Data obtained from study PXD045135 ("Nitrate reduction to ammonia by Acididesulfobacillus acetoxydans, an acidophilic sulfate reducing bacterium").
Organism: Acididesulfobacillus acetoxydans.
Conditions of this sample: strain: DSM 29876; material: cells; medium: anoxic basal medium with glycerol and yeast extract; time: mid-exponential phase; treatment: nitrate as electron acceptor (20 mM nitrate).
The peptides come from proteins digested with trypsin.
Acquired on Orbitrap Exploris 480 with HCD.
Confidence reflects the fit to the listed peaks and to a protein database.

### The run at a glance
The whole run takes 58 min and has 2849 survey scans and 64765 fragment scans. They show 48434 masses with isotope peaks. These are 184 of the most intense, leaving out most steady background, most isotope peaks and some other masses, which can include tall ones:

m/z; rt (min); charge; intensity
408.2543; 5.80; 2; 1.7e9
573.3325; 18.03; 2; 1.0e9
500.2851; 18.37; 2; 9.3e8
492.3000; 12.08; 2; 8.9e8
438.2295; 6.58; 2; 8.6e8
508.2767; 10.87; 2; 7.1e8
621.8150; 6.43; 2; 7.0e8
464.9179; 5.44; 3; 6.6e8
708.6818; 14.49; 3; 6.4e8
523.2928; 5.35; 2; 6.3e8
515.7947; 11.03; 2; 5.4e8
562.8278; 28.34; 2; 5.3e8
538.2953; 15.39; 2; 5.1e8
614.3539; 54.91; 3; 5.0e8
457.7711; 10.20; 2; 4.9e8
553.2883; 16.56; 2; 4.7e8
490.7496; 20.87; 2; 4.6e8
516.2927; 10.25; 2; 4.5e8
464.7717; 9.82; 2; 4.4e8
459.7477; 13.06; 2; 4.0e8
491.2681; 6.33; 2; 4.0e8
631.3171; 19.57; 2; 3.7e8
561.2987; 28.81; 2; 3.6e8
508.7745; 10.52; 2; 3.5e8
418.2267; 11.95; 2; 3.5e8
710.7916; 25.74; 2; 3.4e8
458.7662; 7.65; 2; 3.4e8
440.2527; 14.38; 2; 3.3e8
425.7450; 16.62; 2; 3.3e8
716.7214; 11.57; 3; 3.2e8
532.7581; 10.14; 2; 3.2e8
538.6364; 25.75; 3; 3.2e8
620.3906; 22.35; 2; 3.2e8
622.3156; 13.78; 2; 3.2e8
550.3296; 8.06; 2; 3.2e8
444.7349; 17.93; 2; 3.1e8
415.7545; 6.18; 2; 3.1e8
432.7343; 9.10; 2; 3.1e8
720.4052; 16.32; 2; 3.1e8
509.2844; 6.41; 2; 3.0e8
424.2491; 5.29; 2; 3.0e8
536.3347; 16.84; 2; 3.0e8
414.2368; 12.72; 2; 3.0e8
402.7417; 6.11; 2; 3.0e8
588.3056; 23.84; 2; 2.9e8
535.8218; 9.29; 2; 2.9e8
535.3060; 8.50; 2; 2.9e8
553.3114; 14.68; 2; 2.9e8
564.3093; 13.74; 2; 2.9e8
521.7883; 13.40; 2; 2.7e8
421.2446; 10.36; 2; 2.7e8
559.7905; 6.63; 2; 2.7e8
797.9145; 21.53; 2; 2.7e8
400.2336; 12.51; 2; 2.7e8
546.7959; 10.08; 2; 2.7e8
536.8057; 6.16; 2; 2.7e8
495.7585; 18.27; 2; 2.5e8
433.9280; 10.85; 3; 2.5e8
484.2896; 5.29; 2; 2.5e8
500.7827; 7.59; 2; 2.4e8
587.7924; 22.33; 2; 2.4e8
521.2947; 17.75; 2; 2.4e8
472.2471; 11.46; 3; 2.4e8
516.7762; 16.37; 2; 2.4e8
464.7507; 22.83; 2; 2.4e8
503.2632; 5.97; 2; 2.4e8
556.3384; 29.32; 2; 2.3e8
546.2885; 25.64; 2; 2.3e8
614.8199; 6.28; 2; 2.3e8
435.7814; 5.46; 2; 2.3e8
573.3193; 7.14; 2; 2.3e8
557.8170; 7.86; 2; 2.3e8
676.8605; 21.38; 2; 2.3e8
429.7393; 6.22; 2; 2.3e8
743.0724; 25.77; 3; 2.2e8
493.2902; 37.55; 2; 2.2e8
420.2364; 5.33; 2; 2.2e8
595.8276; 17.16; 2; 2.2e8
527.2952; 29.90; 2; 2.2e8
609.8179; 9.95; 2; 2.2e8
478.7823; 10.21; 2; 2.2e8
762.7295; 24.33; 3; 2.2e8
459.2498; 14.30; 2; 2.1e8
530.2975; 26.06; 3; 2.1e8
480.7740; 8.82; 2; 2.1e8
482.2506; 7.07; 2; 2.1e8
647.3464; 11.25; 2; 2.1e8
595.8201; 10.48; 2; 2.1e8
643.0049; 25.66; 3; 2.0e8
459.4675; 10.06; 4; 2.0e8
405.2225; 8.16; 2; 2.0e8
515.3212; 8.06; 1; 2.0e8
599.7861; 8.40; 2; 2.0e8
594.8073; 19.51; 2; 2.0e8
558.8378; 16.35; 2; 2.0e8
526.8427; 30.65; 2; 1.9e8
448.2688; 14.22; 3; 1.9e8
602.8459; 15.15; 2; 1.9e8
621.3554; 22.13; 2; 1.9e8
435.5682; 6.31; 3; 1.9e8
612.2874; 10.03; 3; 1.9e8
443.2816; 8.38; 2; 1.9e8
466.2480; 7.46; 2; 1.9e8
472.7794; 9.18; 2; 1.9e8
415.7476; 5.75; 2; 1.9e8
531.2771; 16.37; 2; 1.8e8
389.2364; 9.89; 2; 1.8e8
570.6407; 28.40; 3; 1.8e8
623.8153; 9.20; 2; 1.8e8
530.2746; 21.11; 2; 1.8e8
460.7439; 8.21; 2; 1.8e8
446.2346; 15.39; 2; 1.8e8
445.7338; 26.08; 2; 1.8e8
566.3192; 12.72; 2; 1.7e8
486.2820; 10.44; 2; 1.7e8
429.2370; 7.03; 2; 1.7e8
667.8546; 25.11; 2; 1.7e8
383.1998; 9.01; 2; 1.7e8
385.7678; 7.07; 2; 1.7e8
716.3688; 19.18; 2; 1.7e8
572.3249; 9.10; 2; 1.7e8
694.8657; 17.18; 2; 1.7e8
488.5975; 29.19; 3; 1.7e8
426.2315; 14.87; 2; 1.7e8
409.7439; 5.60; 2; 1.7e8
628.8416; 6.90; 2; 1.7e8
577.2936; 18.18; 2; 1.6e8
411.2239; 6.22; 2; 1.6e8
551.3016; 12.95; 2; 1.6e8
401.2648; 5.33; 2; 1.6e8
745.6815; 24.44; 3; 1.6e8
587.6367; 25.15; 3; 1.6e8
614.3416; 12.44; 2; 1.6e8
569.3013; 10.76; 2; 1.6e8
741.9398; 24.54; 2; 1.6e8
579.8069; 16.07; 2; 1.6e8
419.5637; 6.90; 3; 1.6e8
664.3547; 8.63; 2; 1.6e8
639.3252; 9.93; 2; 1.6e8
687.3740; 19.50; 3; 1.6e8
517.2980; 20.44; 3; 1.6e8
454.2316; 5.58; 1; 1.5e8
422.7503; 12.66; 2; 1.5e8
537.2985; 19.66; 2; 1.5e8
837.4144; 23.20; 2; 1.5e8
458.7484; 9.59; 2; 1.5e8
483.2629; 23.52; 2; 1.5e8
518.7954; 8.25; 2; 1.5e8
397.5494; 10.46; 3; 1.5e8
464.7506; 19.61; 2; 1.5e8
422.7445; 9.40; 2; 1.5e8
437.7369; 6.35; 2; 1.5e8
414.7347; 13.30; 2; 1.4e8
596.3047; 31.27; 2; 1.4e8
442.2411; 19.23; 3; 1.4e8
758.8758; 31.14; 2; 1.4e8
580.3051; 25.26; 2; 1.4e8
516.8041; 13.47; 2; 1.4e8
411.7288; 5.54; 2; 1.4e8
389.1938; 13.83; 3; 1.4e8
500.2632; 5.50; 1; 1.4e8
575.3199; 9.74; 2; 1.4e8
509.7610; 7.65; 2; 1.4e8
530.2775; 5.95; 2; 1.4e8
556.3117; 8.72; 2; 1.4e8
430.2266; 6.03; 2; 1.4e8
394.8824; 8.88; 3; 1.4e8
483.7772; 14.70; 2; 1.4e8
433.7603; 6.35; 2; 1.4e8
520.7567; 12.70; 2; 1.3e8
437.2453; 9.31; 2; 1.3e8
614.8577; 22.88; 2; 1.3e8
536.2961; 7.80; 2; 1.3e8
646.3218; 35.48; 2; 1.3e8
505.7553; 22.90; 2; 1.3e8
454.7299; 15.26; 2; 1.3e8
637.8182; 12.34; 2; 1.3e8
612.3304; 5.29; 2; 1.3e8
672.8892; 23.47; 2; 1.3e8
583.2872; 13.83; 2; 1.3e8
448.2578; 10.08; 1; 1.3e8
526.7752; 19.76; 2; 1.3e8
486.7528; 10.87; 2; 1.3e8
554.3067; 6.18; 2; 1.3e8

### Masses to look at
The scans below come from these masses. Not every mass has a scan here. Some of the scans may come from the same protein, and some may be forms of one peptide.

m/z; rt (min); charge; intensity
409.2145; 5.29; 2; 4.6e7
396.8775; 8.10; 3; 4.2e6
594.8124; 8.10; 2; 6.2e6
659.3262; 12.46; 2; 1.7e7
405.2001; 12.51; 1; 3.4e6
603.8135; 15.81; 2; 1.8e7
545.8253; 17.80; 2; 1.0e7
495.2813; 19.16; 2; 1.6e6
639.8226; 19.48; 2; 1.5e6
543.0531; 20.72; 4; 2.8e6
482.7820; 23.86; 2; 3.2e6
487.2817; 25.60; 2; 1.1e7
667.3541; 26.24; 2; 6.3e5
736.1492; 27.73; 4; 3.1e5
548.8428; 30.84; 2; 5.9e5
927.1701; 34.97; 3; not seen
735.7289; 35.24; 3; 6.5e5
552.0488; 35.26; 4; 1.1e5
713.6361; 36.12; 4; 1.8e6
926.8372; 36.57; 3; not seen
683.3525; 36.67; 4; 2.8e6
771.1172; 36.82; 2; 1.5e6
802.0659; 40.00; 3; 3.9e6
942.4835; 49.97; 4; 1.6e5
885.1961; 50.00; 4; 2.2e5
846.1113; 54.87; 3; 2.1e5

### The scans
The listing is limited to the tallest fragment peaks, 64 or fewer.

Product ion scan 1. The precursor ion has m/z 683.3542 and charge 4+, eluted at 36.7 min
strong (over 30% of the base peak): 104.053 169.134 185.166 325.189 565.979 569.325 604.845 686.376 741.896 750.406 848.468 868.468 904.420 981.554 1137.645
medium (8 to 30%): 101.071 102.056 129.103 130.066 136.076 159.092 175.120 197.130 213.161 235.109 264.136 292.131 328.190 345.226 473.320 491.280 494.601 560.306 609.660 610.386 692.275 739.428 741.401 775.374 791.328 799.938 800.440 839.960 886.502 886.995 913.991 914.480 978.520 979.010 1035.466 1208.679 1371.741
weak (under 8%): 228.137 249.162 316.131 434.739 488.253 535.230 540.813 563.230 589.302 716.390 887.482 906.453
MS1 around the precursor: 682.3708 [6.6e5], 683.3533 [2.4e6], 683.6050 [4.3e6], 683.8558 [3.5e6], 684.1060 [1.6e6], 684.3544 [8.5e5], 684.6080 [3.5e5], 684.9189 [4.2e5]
Annotation:
  101.071 imm Q
  102.056 imm E
  104.053 imm M
  136.076 imm Y
  159.092 imm W
  169.134 PV-CO internal
  175.120 y1
  185.166 a2
  197.130 PV internal
  213.161 b2
  228.137 VQ internal
  235.109 YA internal
  264.136 QY-CO internal
  292.131 QY internal
  316.131 WE internal
  325.189 PVQ internal
  328.190 b3
  345.226 y3
  434.739 y7++
  473.320 y4
  488.253 PVQY internal
  491.280 y8++
  540.813 y9++
  565.979 y15+++
  569.325 y10++
  589.302 b6
  604.845 y11++
  609.660 y16+++
  610.386 y5
  686.376 y12++
  739.428 y6
  741.401 y13-H2O++
  741.896 y13-NH3++
  750.406 y13++
  775.374 b7
  799.938 y14++
  800.440 y14++ 13C
  839.960 y15-NH3++
  848.468 y15++
  868.468 y7
  904.420 b8
  913.991 y16++
  978.520 y17++
  981.554 y8
  1035.466 b9
  1137.645 y10
  1208.679 y11
  1371.741 y12
Peptide candidates:
- VIDFGGWEMPVQYAGVIEEHKAVR [0.99]
Source protein: Aminomethyltransferase (gcvT, A0A8S0WQU4)

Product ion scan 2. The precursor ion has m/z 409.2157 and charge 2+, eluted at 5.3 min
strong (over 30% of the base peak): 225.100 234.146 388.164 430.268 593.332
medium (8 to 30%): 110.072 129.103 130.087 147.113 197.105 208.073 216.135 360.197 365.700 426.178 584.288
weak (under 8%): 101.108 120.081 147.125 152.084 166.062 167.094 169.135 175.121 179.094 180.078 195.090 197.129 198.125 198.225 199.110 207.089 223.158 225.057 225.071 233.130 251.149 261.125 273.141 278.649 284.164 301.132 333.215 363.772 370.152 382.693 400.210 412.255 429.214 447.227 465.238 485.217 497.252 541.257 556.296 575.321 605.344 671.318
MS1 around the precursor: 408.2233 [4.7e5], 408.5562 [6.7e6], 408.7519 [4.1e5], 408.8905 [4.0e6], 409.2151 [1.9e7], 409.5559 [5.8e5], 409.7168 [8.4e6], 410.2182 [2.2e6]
Annotation:
  101.108 imm K
  110.072 imm H
  129.103 y1-H2O
  130.087 y1-NH3
  147.113 y1
  169.135 PV-CO internal
  197.105 a2
  197.129 PV internal
  207.089 b2-H2O
  216.135 y2-H2O
  225.100 b2
  233.130 YP-CO internal
  234.146 y2
  261.125 YP internal
  284.164 PVS internal
  301.132 HY internal
  333.215 y3
  360.197 YPV internal
  365.700 y6++
  370.152 b3-H2O
  388.164 b3
  400.210 parent-H2O++
  412.255 y4-H2O
  430.268 y4
  447.227 YPVS internal
  485.217 b4
  497.252 HYPV internal
  575.321 y5-H2O
  584.288 b5
  593.332 y5
  671.318 b6
Peptide candidates:
- SHYPVSK [0.99]
Source protein: Aminomethyltransferase (gcvT, A0A8S0WQU4)

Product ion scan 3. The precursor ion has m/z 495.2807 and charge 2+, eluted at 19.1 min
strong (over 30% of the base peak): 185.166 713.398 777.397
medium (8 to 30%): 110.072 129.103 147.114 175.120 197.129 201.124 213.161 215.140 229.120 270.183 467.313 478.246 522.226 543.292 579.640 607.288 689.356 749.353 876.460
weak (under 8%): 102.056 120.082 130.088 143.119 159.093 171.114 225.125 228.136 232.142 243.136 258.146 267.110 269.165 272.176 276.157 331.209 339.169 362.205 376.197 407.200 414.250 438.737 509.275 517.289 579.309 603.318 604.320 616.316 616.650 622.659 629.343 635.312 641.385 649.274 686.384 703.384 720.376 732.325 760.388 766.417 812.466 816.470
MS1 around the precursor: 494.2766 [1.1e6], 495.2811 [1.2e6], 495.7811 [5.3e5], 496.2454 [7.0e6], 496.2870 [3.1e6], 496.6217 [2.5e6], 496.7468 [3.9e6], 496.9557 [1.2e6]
Annotation:
  102.056 imm E
  175.120 y1
  185.166 a2
  213.161 b2
  232.142 y2
  270.183 b3
  331.209 y3
  414.250 y4-CH4SO
  438.737 y8++
  478.246 y4
  543.292 y5-CH4SO
  607.288 y5
  713.398 y7-CH4SO
  720.376 y6
  777.397 y7
  812.466 y8-CH4SO
  876.460 y8
Peptide candidates:
- LVGLEM[+15.9949]VGR [0.99]
Source protein: Aminomethyltransferase (gcvT, A0A8S0WQU4)
Another precursor seems to contribute: ELNLDMEK (2+), giving y1 147.114, b2 243.136, y2 276.157, y3 407.200, y4 522.226, y5 635.312, y6 749.353

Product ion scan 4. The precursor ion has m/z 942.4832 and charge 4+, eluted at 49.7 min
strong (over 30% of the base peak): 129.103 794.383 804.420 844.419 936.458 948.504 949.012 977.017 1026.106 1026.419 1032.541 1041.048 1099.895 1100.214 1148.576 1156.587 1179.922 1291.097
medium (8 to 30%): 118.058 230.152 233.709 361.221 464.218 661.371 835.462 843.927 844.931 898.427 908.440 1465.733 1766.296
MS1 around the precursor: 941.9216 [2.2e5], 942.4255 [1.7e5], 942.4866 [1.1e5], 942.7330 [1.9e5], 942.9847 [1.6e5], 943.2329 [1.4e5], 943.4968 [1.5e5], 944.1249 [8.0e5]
Annotation:
  230.152 b2
  361.221 y3
  794.383 b15++
  804.420 y7
  835.462 y15++
  843.927 b16++
  936.458 b18++
  948.504 y17++
  949.012 y17++ 13C
  977.017 y18++
  1032.541 y19-NH3++
  1041.048 y19++
  1179.922 y33+++
Peptide candidates:
- TKAGLFDVSHMGEVDVQGPEALAFVNHLITNDVSR [0.60]
Source protein: Aminomethyltransferase (gcvT, A0A8S0WQU4), if the peptide is right

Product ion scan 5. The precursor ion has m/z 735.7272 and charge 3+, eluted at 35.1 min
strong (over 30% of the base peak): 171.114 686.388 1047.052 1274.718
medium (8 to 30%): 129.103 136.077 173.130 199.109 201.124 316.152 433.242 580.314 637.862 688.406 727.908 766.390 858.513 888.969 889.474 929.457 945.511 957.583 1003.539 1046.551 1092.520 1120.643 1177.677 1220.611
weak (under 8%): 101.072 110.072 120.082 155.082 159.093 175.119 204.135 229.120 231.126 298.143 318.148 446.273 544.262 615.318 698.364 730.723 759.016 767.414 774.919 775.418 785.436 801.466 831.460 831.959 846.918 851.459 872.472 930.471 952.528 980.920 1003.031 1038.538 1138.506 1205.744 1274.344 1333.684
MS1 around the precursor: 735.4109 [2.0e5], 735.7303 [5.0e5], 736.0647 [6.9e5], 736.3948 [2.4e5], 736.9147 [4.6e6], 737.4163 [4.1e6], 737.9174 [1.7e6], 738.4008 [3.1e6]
Annotation:
  101.072 imm Q
  120.082 imm F
  129.103 y1-H2O
  136.077 imm Y
  159.093 imm W
  173.130 a2
  201.124 b2
  204.135 y2
  298.143 b3-H2O
  316.152 b3
  433.242 y4
  544.262 b5
  580.314 y5
  766.390 y6
  774.919 y12++
  775.418 y12++ 13C
  831.460 y13++
  831.959 y13++ 13C
  872.472 b8
  888.969 y14++
  889.474 y14++ 13C
  929.457 y7
  945.511 y15++
  1003.031 y16++
  1046.551 y17++
  1047.052 y17++ 13C
  1092.520 y8
  1220.611 y9
  1333.684 y10
Peptide candidates:
- ISDLDLSKIKYYWFTQGK [0.99]
Source protein: Aminomethyltransferase (gcvT, A0A8S0WQU4)

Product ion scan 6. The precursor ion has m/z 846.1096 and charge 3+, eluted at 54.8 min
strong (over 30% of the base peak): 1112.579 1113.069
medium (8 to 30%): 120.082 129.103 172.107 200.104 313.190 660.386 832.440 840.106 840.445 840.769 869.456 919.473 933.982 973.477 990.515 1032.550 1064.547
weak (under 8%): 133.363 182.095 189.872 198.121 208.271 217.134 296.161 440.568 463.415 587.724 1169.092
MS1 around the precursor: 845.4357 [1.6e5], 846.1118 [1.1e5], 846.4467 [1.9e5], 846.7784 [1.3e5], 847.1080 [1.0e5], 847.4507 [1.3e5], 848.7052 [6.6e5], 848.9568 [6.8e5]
Annotation:
  120.082 imm F
  172.107 a2
  182.095 b2-H2O
  200.104 b2
  296.161 b3-NH3
  313.190 b3
  660.386 y5
  832.440 y7
  840.106 parent-H2O+++
  840.445 parent-NH3+++
  869.456 y16++
  919.473 y8
  933.982 y17++
  990.515 y18++
  1032.550 y9
  1112.579 y20++
Peptide candidates:
- QALPFLEGAEDVLVLSGDQPLFR and a sodium ion in place of a proton (+21.982 Da), position not fixed by the fragments [0.40]
Source protein: Bifunctional protein GlmU (glmU, A0A8S0WVV4), if the peptide is right

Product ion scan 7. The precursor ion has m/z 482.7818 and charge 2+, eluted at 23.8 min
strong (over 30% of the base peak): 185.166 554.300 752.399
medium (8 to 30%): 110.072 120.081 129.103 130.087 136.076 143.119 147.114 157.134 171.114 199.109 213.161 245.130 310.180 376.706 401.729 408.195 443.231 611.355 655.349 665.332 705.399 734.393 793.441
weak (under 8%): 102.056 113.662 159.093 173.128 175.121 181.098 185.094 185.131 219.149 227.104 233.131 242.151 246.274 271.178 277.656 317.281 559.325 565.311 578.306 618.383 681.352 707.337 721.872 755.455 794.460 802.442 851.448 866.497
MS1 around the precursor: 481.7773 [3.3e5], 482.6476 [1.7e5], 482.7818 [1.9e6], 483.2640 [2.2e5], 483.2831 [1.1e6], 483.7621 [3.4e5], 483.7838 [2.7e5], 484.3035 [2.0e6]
Annotation:
  120.081 imm F
  129.103 y1-H2O
  130.087 y1-NH3
  136.076 imm Y
  147.114 y1
  171.114 PT-CO internal
  181.098 PT-H2O internal
  185.166 a2
  199.109 PT internal
  213.161 b2
  245.130 PF internal
  277.656 y4++
  310.180 y2
  376.706 y6++
  408.195 PFY internal
  443.231 PTPF internal
  554.300 y4
  655.349 y5
  734.393 y6-H2O
  752.399 y6
Peptide candidates:
- VIPTPFYK [0.98]
Source protein: Aminomethyltransferase (gcvT, A0A8S0WQU4)

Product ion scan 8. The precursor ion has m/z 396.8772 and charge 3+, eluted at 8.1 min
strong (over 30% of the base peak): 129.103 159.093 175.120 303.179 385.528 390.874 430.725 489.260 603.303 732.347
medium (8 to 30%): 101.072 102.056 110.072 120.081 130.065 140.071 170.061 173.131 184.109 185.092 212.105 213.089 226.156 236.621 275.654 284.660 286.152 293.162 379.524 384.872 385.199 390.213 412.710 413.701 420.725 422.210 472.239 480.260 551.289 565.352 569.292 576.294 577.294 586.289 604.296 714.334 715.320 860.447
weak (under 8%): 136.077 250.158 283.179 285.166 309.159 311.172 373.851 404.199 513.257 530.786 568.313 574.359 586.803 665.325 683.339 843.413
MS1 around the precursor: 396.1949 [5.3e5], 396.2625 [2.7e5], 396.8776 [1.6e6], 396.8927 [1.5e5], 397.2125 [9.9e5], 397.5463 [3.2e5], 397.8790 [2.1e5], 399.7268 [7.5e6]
Annotation:
  101.072 a1
  102.056 imm E
  159.093 imm W
  175.120 y1
  212.105 b2-H2O
  213.089 b2-NH3
  236.621 y3-NH3++
  284.660 b5-H2O++
  285.166 y2-H2O
  286.152 y2-NH3
  303.179 y2
  311.172 b3-H2O
  390.874 parent-H2O+++
  422.210 y6-NH3++
  430.725 y6++
  472.239 y3-NH3
  480.260 y7++
  489.260 y3
  530.786 y8++
  568.313 b5-H2O
  569.292 b5-NH3
  603.303 y4
  683.339 b6-NH3
  714.334 y5-H2O
  715.320 y5-NH3
  732.347 y5
  843.413 y6-NH3
  860.447 y6
Peptide candidates:
- QTVKENWQR [0.99]
Source protein: Bifunctional protein GlmU (glmU, A0A8S0WVV4)

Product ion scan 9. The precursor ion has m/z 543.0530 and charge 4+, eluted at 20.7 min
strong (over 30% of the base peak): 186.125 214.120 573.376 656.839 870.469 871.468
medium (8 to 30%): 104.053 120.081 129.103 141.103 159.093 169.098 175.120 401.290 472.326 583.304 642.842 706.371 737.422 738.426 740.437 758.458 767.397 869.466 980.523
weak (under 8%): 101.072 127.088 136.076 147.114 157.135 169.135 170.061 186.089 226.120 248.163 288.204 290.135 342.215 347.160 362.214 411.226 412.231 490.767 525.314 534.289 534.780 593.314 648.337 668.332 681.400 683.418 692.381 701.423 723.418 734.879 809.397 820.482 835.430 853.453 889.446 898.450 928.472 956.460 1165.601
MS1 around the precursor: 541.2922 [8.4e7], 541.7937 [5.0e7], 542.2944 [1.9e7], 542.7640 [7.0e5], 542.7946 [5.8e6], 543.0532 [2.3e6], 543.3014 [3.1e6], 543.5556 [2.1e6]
Annotation:
  101.072 imm Q
  120.081 imm F
  175.120 y1
  288.204 y2
  342.215 y6-H2O++
  401.290 y3
  472.326 y4
  573.376 y5
  583.304 b11++
  656.839 b12++
  683.418 y6-H2O
  701.423 y6
  706.371 b13++
  734.879 b14++
  740.437 y7-H2O
  758.458 y7
  1165.601 b11
Peptide candidates:
- LDKPSRPQGEGFVGQTALLR [0.90]
Source protein: Aminomethyltransferase (gcvT, A0A8S0WQU4)

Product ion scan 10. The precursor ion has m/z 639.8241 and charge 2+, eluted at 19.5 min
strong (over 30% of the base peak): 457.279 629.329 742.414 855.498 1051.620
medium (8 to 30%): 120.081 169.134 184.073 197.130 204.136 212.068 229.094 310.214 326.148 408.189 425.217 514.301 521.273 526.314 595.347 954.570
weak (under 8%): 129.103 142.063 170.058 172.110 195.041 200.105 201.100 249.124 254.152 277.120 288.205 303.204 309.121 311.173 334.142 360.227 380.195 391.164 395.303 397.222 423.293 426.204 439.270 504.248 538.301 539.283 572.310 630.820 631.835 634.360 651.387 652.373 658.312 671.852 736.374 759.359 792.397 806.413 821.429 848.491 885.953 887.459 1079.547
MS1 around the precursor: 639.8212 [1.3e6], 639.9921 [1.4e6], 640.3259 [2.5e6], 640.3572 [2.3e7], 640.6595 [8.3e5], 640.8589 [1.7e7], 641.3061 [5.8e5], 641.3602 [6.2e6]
Annotation:
  172.110 a2
  200.105 b2
  288.205 y2
  514.301 y4
  629.329 y5
  630.820 parent-H2O++
  792.397 y6
  887.459 y7-H2O
  1079.547 y9
Peptide candidates:
- QASSLYDPEIR [0.90]
Source protein: ABC transporter (DEACI_2019, A0A8S0W8Z8)
Another precursor seems to contribute: NNPVLIGDPGVGK (2+), giving y2 204.136, b2 229.094, y3 303.204, b3 326.148, y4 360.227, b4 425.217, y5 457.279, b5 538.301, y6 572.310, b6 651.387, y8 742.414, y9 855.498, y10 954.570, y11 1051.620

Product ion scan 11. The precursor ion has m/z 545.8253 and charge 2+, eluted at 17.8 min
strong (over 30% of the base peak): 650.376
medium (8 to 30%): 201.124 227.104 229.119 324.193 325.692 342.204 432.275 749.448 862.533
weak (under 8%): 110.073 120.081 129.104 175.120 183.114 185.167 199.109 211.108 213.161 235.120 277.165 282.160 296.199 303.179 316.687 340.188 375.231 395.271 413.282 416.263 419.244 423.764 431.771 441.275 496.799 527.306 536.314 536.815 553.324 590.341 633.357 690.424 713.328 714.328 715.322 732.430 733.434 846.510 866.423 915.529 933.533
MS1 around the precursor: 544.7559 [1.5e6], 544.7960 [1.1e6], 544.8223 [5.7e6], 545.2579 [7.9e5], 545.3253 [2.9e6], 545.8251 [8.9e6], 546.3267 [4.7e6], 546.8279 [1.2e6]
Annotation:
  110.073 imm H
  175.120 y1
  185.167 VL-CO internal
  201.124 a2
  211.108 b2-H2O
  213.161 VL internal
  229.119 b2
  235.120 PH internal
  277.165 y5++
  303.179 y3
  324.193 b3-H2O
  325.692 y6++
  342.204 b3
  375.231 y7++
  416.263 y4
  419.244 PHLA internal
  431.771 y8++
  441.275 b4
  536.815 parent-H2O++
  553.324 y5
  633.357 y6-NH3
  650.376 y6
  749.448 y7
  862.533 y8
Peptide candidates:
- EVLVPHLAGR [0.99]
Source protein: Bifunctional protein GlmU (glmU, A0A8S0WVV4)

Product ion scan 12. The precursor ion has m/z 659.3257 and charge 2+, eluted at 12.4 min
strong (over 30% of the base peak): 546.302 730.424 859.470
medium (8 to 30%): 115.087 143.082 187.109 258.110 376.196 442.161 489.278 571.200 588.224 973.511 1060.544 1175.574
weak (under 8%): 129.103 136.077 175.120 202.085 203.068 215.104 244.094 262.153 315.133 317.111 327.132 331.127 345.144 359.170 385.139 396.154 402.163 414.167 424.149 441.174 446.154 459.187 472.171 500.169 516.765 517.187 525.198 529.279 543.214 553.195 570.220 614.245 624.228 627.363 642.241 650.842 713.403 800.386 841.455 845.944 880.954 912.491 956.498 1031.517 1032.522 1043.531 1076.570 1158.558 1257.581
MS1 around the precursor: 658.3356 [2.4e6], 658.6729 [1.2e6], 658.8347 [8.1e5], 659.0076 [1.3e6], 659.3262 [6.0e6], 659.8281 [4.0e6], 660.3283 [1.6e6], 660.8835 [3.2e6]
Annotation:
  115.087 a2
  143.082 b2
  175.120 y1
  202.085 SN internal
  203.068 DS internal
  244.094 NE internal
  258.110 b3
  262.153 y2
  315.133 NEA internal
  317.111 DSN internal
  327.132 b4-H2O
  331.127 SNE internal
  345.144 b4
  359.170 y3-NH3
  376.196 y3
  402.163 SNEA internal
  441.174 b5-H2O
  442.161 b5-NH3
  446.154 DSNE internal
  459.187 b5
  489.278 y4
  529.279 y5-NH3
  546.302 y5
  570.220 b6-H2O
  571.200 b6-NH3
  588.224 b6
  642.241 b7-NH3
  713.403 y7-NH3
  730.424 y7
  841.455 y8-H2O
  859.470 y8
  973.511 y9
  1060.544 y10
  1175.574 y11
Peptide candidates:
- AADSNEALGINSR [0.99]
Source protein: Bifunctional protein GlmU (glmU, A0A8S0WVV4)

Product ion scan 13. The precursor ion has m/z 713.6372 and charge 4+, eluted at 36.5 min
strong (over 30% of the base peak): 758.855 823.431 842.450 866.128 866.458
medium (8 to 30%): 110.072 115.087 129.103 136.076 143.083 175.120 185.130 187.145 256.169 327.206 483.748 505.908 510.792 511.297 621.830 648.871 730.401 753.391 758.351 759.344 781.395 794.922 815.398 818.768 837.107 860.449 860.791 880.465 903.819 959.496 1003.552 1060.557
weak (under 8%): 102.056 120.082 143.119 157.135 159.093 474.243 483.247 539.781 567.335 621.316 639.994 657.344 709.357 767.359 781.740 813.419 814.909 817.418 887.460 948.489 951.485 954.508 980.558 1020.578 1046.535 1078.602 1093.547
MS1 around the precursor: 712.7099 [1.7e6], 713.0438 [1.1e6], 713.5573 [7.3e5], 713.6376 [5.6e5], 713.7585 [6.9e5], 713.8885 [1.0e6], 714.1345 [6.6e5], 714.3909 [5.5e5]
Annotation:
  102.056 imm E
  115.087 a2
  120.082 imm F
  136.076 imm Y
  143.083 b2
  157.135 AL-CO internal
  175.120 y1
  185.130 AL internal
  256.169 b3
  327.206 b4
  510.792 y9++
  511.297 y9++ 13C
  567.335 y10++
  648.871 y11++
  730.401 y12++
  794.922 y13++
  814.909 y14-NH3++
  818.768 y21+++
  823.431 y14++
  842.450 y22+++
  866.128 y23+++
  866.458 y23+++ 13C
  887.460 y15++
  903.819 y24+++
  1003.552 y9-NH3
  1020.578 y9
  1078.602 b11
Peptide candidates:
- AALAALRPENAQGEYYLPGVFAAFRR [0.90]
Source protein: Bifunctional protein GlmU (glmU, A0A8S0WVV4)

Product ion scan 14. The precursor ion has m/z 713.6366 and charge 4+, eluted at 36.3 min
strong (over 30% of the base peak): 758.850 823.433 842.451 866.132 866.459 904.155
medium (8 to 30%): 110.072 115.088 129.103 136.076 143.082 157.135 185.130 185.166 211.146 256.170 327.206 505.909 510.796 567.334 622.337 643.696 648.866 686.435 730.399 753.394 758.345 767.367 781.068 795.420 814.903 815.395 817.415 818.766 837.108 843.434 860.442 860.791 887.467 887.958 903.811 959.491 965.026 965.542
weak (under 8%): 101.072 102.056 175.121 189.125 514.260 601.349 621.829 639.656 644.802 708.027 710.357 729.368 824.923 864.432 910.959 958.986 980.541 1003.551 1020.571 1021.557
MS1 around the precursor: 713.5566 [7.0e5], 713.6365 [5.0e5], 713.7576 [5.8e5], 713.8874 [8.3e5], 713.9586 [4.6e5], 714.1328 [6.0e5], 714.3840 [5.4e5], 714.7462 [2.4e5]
The same precursor as scan 13 and at about the same time. The peaks in common include scan 13's y11++, y12++, y14++, y15++, y21+++, y22+++, y23+++ and y24+++.
Annotation:
  101.072 imm Q
  102.056 imm E
  115.088 a2
  136.076 imm Y
  143.082 b2
  175.121 y1
  256.170 b3
  327.206 b4
  510.796 y9++
  567.334 y10++
  648.866 y11++
  730.399 y12++
  781.068 y20+++
  814.903 y14-NH3++
  818.766 y21+++
  823.433 y14++
  842.451 y22+++
  866.132 y23+++
  866.459 y23+++ 13C
  887.467 y15++
  903.811 y24+++
  1003.551 y9-NH3
  1020.571 y9
Peptide candidates:
- AALAALRPENAQGEYYLPGVFAAFRR [0.90]
Source protein: Bifunctional protein GlmU (glmU, A0A8S0WVV4)

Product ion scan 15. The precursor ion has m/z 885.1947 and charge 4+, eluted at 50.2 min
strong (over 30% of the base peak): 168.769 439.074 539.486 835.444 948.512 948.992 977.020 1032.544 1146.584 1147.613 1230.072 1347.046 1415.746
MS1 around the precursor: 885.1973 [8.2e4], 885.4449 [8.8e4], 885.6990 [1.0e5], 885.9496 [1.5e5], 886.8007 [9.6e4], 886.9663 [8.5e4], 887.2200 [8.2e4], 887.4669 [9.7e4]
Annotation:
  835.444 y15++
  948.512 y17++
  977.020 y18++
  1032.544 y19-NH3++
Peptide candidates:
- AGLFDVSHMGEVDVQGPEALAFVNHLITNDVSR [0.60]
Source protein: Aminomethyltransferase (gcvT, A0A8S0WQU4), if the peptide is right

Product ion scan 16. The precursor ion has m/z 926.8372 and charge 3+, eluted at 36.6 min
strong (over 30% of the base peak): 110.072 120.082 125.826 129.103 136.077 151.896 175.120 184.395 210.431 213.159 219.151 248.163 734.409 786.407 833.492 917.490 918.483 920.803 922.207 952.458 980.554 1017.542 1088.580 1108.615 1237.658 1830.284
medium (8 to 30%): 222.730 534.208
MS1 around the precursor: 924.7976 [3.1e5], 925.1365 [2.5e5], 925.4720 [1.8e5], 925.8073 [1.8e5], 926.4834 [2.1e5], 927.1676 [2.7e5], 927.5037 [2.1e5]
Annotation:
  120.082 imm F
  129.103 y1-H2O
  248.163 y2
  734.409 y8
  833.492 y9
  918.483 b9
  980.554 y10
  1017.542 b10
  1088.580 b11
  1108.615 y12
  1237.658 y13
Peptide candidates:
- AFIGSNTNLVAPVTVGEGAFVGAGSTITK [0.90]
Source protein: Bifunctional protein GlmU (glmU, A0A8S0WVV4)

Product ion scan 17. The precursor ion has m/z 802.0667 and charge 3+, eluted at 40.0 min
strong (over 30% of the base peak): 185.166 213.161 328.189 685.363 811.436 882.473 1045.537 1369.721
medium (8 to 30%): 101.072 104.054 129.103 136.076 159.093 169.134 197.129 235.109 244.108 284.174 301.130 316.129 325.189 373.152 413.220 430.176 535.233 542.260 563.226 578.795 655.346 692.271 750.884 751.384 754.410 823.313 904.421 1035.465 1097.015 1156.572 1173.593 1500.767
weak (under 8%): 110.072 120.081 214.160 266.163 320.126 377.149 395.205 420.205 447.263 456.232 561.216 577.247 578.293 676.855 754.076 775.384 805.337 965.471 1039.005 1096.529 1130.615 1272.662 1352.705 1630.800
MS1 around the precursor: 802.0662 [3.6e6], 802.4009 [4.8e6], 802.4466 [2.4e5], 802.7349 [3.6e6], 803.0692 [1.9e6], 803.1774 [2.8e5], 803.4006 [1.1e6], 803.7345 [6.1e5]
Compared with scan 1, the neutral mass is about 326.21 Da lighter. Shared peaks include that scan's b2, b3, b7, b8 and b9. Shifted by that mass: scan 1's y5 to 284.174 (y2 here), y6 to 413.220 (y3 here), y7 to 542.260 (y4 here), y8 to 655.346 (y5 here), y10 to 811.436 (y7 here).
Annotation:
  101.072 imm Q
  104.054 imm M
  110.072 imm H
  120.081 imm F
  129.103 y1-H2O
  136.076 imm Y
  159.093 imm W
  169.134 PV-CO internal
  185.166 a2
  197.129 PV internal
  213.161 b2
  235.109 YA internal
  244.108 GW internal
  266.163 y2-H2O
  284.174 y2
  301.130 GGW internal
  316.129 WE internal
  320.126 DFG internal
  325.189 PVQ internal
  328.189 b3
  373.152 GWE internal
  377.149 DFGG internal
  395.205 y3-H2O
  413.220 y3
  430.176 GGWE internal
  456.232 MPVQ internal
  542.260 y4
  578.293 y10-H2O++
  578.795 y10-NH3++
  655.346 y5
  676.855 y12-NH3++
  685.363 y12++
  750.884 y13++
  751.384 y13++ 13C
  754.410 y6
  775.384 b7
  811.436 y7
  882.473 y8
  904.421 b8
  965.471 y17++
  1035.465 b9
  1039.005 y18++
  1045.537 y9
  1156.572 y10-NH3
  1173.593 y10
  1272.662 y11
  1352.705 y12-NH3
  1369.721 y12
  1500.767 y13
Peptide candidates:
- VIDFGGWEMPVQYAGVIEEHK [0.99]
Source protein: Aminomethyltransferase (gcvT, A0A8S0WQU4)

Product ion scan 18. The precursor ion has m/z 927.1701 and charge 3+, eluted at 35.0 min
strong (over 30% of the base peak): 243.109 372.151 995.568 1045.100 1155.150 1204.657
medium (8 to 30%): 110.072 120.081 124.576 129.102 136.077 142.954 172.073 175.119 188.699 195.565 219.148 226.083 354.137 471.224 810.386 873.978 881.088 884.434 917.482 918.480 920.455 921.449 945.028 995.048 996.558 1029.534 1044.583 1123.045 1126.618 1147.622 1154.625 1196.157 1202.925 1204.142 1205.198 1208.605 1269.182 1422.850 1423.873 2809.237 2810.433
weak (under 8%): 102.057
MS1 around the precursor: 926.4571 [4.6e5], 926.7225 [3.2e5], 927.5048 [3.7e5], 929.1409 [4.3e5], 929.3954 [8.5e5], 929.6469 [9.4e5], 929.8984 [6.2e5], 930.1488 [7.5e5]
Annotation:
  102.057 imm E
  120.081 imm F
  136.077 imm Y
  172.073 b2
  175.119 y1
  226.083 b3-NH3
  243.109 b3
  354.137 b4-H2O
  372.151 b4
  471.224 b5
  945.028 y18++
  995.568 y19++
  1045.100 y20++
  1126.618 y21++
  1155.150 y22++
  1196.157 y23-NH3++
  1204.657 y23++
  1269.182 y24++
  1423.873 y13
Peptide candidates:
- NGAEVGYVTSGSFSPTLNKN[+0.9840]IALALVR [0.40]
- NGAEVGYVTSGSFSPTLN[+0.9840]KNIALALVR [0.40]
Source protein: Aminomethyltransferase (gcvT, A0A8S0WQU4), if the peptide is right

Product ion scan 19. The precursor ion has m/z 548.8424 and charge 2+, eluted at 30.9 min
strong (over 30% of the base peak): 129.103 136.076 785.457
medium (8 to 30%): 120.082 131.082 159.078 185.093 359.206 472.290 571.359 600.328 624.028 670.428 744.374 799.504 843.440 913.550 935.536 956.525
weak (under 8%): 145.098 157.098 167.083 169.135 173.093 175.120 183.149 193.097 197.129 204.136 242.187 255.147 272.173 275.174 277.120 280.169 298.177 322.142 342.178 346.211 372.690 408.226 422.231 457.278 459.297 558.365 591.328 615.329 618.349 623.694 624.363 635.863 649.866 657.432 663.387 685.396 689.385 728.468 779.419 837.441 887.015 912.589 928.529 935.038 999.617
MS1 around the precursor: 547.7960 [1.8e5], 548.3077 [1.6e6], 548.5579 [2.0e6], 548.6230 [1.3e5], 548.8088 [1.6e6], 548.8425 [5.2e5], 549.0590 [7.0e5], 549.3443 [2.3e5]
Annotation:
  129.103 y1-H2O
  157.098 a2
  167.083 b2-H2O
  185.093 b2
  204.136 y2
  275.174 y3
  280.169 b3-H2O
  298.177 b3
  346.211 y4
  459.297 y5
  558.365 y6
  657.432 y7
  728.468 y8
  799.504 y9
  912.589 y10
  999.617 y11
Peptide candidates:
- PSLAAVVLAAGK [0.90]
Source protein: Bifunctional protein GlmU (glmU, A0A8S0WVV4)
Another precursor seems to contribute: TGYPVFRDEVLKDVVLSPR (4+), giving b2 159.078, y1 175.120, y2 272.173, b3 322.142, y3 359.206, y4 472.290, y5 571.359, y6 670.428, y7 785.457, y8 913.550

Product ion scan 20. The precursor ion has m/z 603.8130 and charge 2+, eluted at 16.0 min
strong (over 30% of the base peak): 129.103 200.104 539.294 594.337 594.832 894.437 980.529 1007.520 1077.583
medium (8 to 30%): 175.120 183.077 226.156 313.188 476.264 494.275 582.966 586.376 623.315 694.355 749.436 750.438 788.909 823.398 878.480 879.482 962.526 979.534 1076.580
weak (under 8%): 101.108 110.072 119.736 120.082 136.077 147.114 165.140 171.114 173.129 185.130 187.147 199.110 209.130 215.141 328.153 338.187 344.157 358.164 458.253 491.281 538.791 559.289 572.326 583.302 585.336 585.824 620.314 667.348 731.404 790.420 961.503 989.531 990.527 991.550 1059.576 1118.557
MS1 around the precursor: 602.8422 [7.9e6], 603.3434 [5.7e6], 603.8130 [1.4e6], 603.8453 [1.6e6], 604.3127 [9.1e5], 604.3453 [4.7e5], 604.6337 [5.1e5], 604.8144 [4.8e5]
Annotation:
  136.077 imm Y
  175.120 y1
  183.077 b2-NH3
  200.104 b2
  313.188 b3
  338.187 y2
  476.264 y4-H2O
  494.275 y4
  559.289 y10-H2O++
  623.315 y5
  694.355 y6
  823.398 y7
  894.437 y8
  1007.520 y9
  1118.557 y10-NH3
Peptide candidates:
- AQLAEAEGVYR [0.99]
Source protein: Bifunctional protein GlmU (glmU, A0A8S0WVV4)

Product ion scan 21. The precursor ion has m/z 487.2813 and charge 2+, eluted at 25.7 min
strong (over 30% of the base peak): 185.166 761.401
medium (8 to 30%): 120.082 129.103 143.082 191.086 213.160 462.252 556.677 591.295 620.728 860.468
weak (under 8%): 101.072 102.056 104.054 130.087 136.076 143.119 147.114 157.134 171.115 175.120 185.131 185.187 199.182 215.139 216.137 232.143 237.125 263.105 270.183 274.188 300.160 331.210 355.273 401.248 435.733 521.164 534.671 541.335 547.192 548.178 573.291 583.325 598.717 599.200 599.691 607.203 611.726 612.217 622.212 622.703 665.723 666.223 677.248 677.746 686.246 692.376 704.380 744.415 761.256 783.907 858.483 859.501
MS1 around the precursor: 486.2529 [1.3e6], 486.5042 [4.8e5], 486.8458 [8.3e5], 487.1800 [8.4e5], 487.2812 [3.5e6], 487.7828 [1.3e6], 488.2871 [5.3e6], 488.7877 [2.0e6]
Compared with scan 3, the neutral mass is about 16.00 Da lighter. Shared peaks include scan 3's b2, b3, y1, y2 and y3. Shifted by that mass: scan 3's y4 to 462.252, y5 to 591.295, y6 to 704.380, y7 to 761.401, y8 to 860.468.
Annotation:
  102.056 imm E
  104.054 imm M
  143.119 GL-CO internal
  171.115 GL internal
  175.120 y1
  185.166 a2
  213.160 b2
  232.143 y2
  270.183 b3
  331.210 y3
  462.252 y4
  591.295 y5
  704.380 y6
  761.401 y7
  860.468 y8
Peptide candidates:
- LVGLEMVGR [0.99]
Source protein: Aminomethyltransferase (gcvT, A0A8S0WQU4)

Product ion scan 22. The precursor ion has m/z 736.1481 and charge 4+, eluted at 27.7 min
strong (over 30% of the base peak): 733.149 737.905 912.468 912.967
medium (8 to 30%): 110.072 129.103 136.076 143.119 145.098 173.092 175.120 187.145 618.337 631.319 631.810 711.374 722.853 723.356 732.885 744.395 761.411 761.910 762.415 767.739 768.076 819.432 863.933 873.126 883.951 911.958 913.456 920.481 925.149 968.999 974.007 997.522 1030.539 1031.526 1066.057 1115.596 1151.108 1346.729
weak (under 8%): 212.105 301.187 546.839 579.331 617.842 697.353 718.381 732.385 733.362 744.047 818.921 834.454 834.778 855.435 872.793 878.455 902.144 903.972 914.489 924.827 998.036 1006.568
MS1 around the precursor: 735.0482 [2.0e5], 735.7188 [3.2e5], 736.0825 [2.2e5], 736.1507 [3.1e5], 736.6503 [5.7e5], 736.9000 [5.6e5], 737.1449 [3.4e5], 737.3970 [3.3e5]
Annotation:
  110.072 imm H
  136.076 imm Y
  143.119 a2
  175.120 y1
  579.331 b6
  617.842 y11++
  711.374 y27++++
  761.411 y14++
  761.910 y14++ 13C
  762.415 y14++ 13C2
  818.921 y15++
  911.958 y17++
  1006.568 b10
  1031.526 b21-H2O++
Peptide candidates:
- VAHTVAKDALIGEDSTVGPFAYLRPGTR [0.90]
Source protein: Bifunctional protein GlmU (glmU, A0A8S0WVV4)

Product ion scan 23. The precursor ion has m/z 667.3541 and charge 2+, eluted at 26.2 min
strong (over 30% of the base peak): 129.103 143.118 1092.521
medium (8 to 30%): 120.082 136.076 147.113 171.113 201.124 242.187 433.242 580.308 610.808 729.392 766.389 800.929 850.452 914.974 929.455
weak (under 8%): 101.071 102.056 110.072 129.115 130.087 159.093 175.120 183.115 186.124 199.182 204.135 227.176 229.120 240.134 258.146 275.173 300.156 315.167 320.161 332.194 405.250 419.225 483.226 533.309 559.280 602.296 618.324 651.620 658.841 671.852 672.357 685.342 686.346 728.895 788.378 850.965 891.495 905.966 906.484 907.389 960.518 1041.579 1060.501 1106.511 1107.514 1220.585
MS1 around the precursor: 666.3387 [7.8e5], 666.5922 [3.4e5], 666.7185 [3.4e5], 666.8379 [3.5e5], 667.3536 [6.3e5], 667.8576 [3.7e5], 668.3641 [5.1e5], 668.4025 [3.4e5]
Against scan 5, this peptide measures about 871.47 Da lighter. The peaks in common include that scan's y2, y4, y5, y6, y7 and y8. Moved by the same mass, divided by the ion's charge: that scan's y17++ to 610.808 (y9++ here).
Annotation:
  101.071 imm Q
  120.082 imm F
  129.103 y1-H2O
  130.087 y1-NH3
  136.076 imm Y
  147.113 y1
  159.093 imm W
  186.124 y2-H2O
  204.135 y2
  242.187 b2
  315.167 y3-NH3
  332.194 y3
  405.250 b3
  433.242 y4
  580.308 y5
  602.296 y9-NH3++
  610.808 y9++
  658.841 parent-NH3++
  766.389 y6
  929.455 y7
  1092.521 y8
Peptide candidates:
- IKYYWFTQGK [0.99]
Source protein: Aminomethyltransferase (gcvT, A0A8S0WQU4)

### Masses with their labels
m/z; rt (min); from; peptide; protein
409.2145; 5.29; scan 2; SHYPVSK; gcvT
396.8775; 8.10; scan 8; QTVKENWQR; glmU
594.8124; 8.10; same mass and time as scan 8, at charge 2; QTVKENWQR; glmU
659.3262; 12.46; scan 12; AADSNEALGINSR; glmU
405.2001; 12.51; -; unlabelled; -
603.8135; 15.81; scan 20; AQLAEAEGVYR; glmU
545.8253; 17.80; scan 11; EVLVPHLAGR; glmU
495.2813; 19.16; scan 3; LVGLEM[+15.9949]VGR; gcvT
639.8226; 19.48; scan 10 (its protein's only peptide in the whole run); QASSLYDPEIR; ABC transporter (A0A8S0W8Z8) (rests on one peptide)
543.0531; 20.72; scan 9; LDKPSRPQGEGFVGQTALLR; gcvT
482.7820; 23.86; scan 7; VIPTPFYK; gcvT
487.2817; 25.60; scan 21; LVGLEMVGR; gcvT
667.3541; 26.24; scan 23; IKYYWFTQGK; gcvT
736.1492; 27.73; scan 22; VAHTVAKDALIGEDSTVGPFAYLRPGTR; glmU
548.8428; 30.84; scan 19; PSLAAVVLAAGK; glmU
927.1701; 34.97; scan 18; NGAEVGYVTSGSFSPTLNKN[+0.9840]IALALVR (only a guess); gcvT, if the peptide is right
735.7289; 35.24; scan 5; ISDLDLSKIKYYWFTQGK; gcvT
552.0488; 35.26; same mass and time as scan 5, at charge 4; ISDLDLSKIKYYWFTQGK; gcvT
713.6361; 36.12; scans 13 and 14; AALAALRPENAQGEYYLPGVFAAFRR; glmU
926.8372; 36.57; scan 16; AFIGSNTNLVAPVTVGEGAFVGAGSTITK; glmU
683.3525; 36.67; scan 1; VIDFGGWEMPVQYAGVIEEHKAVR; gcvT
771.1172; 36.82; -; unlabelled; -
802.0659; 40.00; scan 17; VIDFGGWEMPVQYAGVIEEHK; gcvT
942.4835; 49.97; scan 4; TKAGLFDVSHMGEVDVQGPEALAFVNHLITNDVSR (uncertain); gcvT, if the peptide is right
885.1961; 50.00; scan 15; AGLFDVSHMGEVDVQGPEALAFVNHLITNDVSR (uncertain); gcvT, if the peptide is right
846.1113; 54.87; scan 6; QALPFLEGAEDVLVLSGDQPLFR + a sodium ion in place of a proton (+21.982 Da) (site open) (only a guess); glmU, if the peptide is right

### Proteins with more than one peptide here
- Scans 1, 2, 3, 5, 7, 9, 17, 21 and 23: 8 peptides of Aminomethyltransferase (gcvT, A0A8S0WQU4). These scans cover residues 20-43, 161-178, 263-282, 292-300, 305-311 and 361-368 of its 374 residues. Scans 4, 15 and 18 may belong here too.
- Scans 8, 11, 12, 13, 14, 16, 19, 20 and 22: 8 peptides of Bifunctional protein GlmU (glmU, A0A8S0WVV4). These scans cover residues 2-13, 58-67, 181-206, 216-239, 308-335, 399-427 and 441-449 of its 453 residues. Scan 6 may belong here too.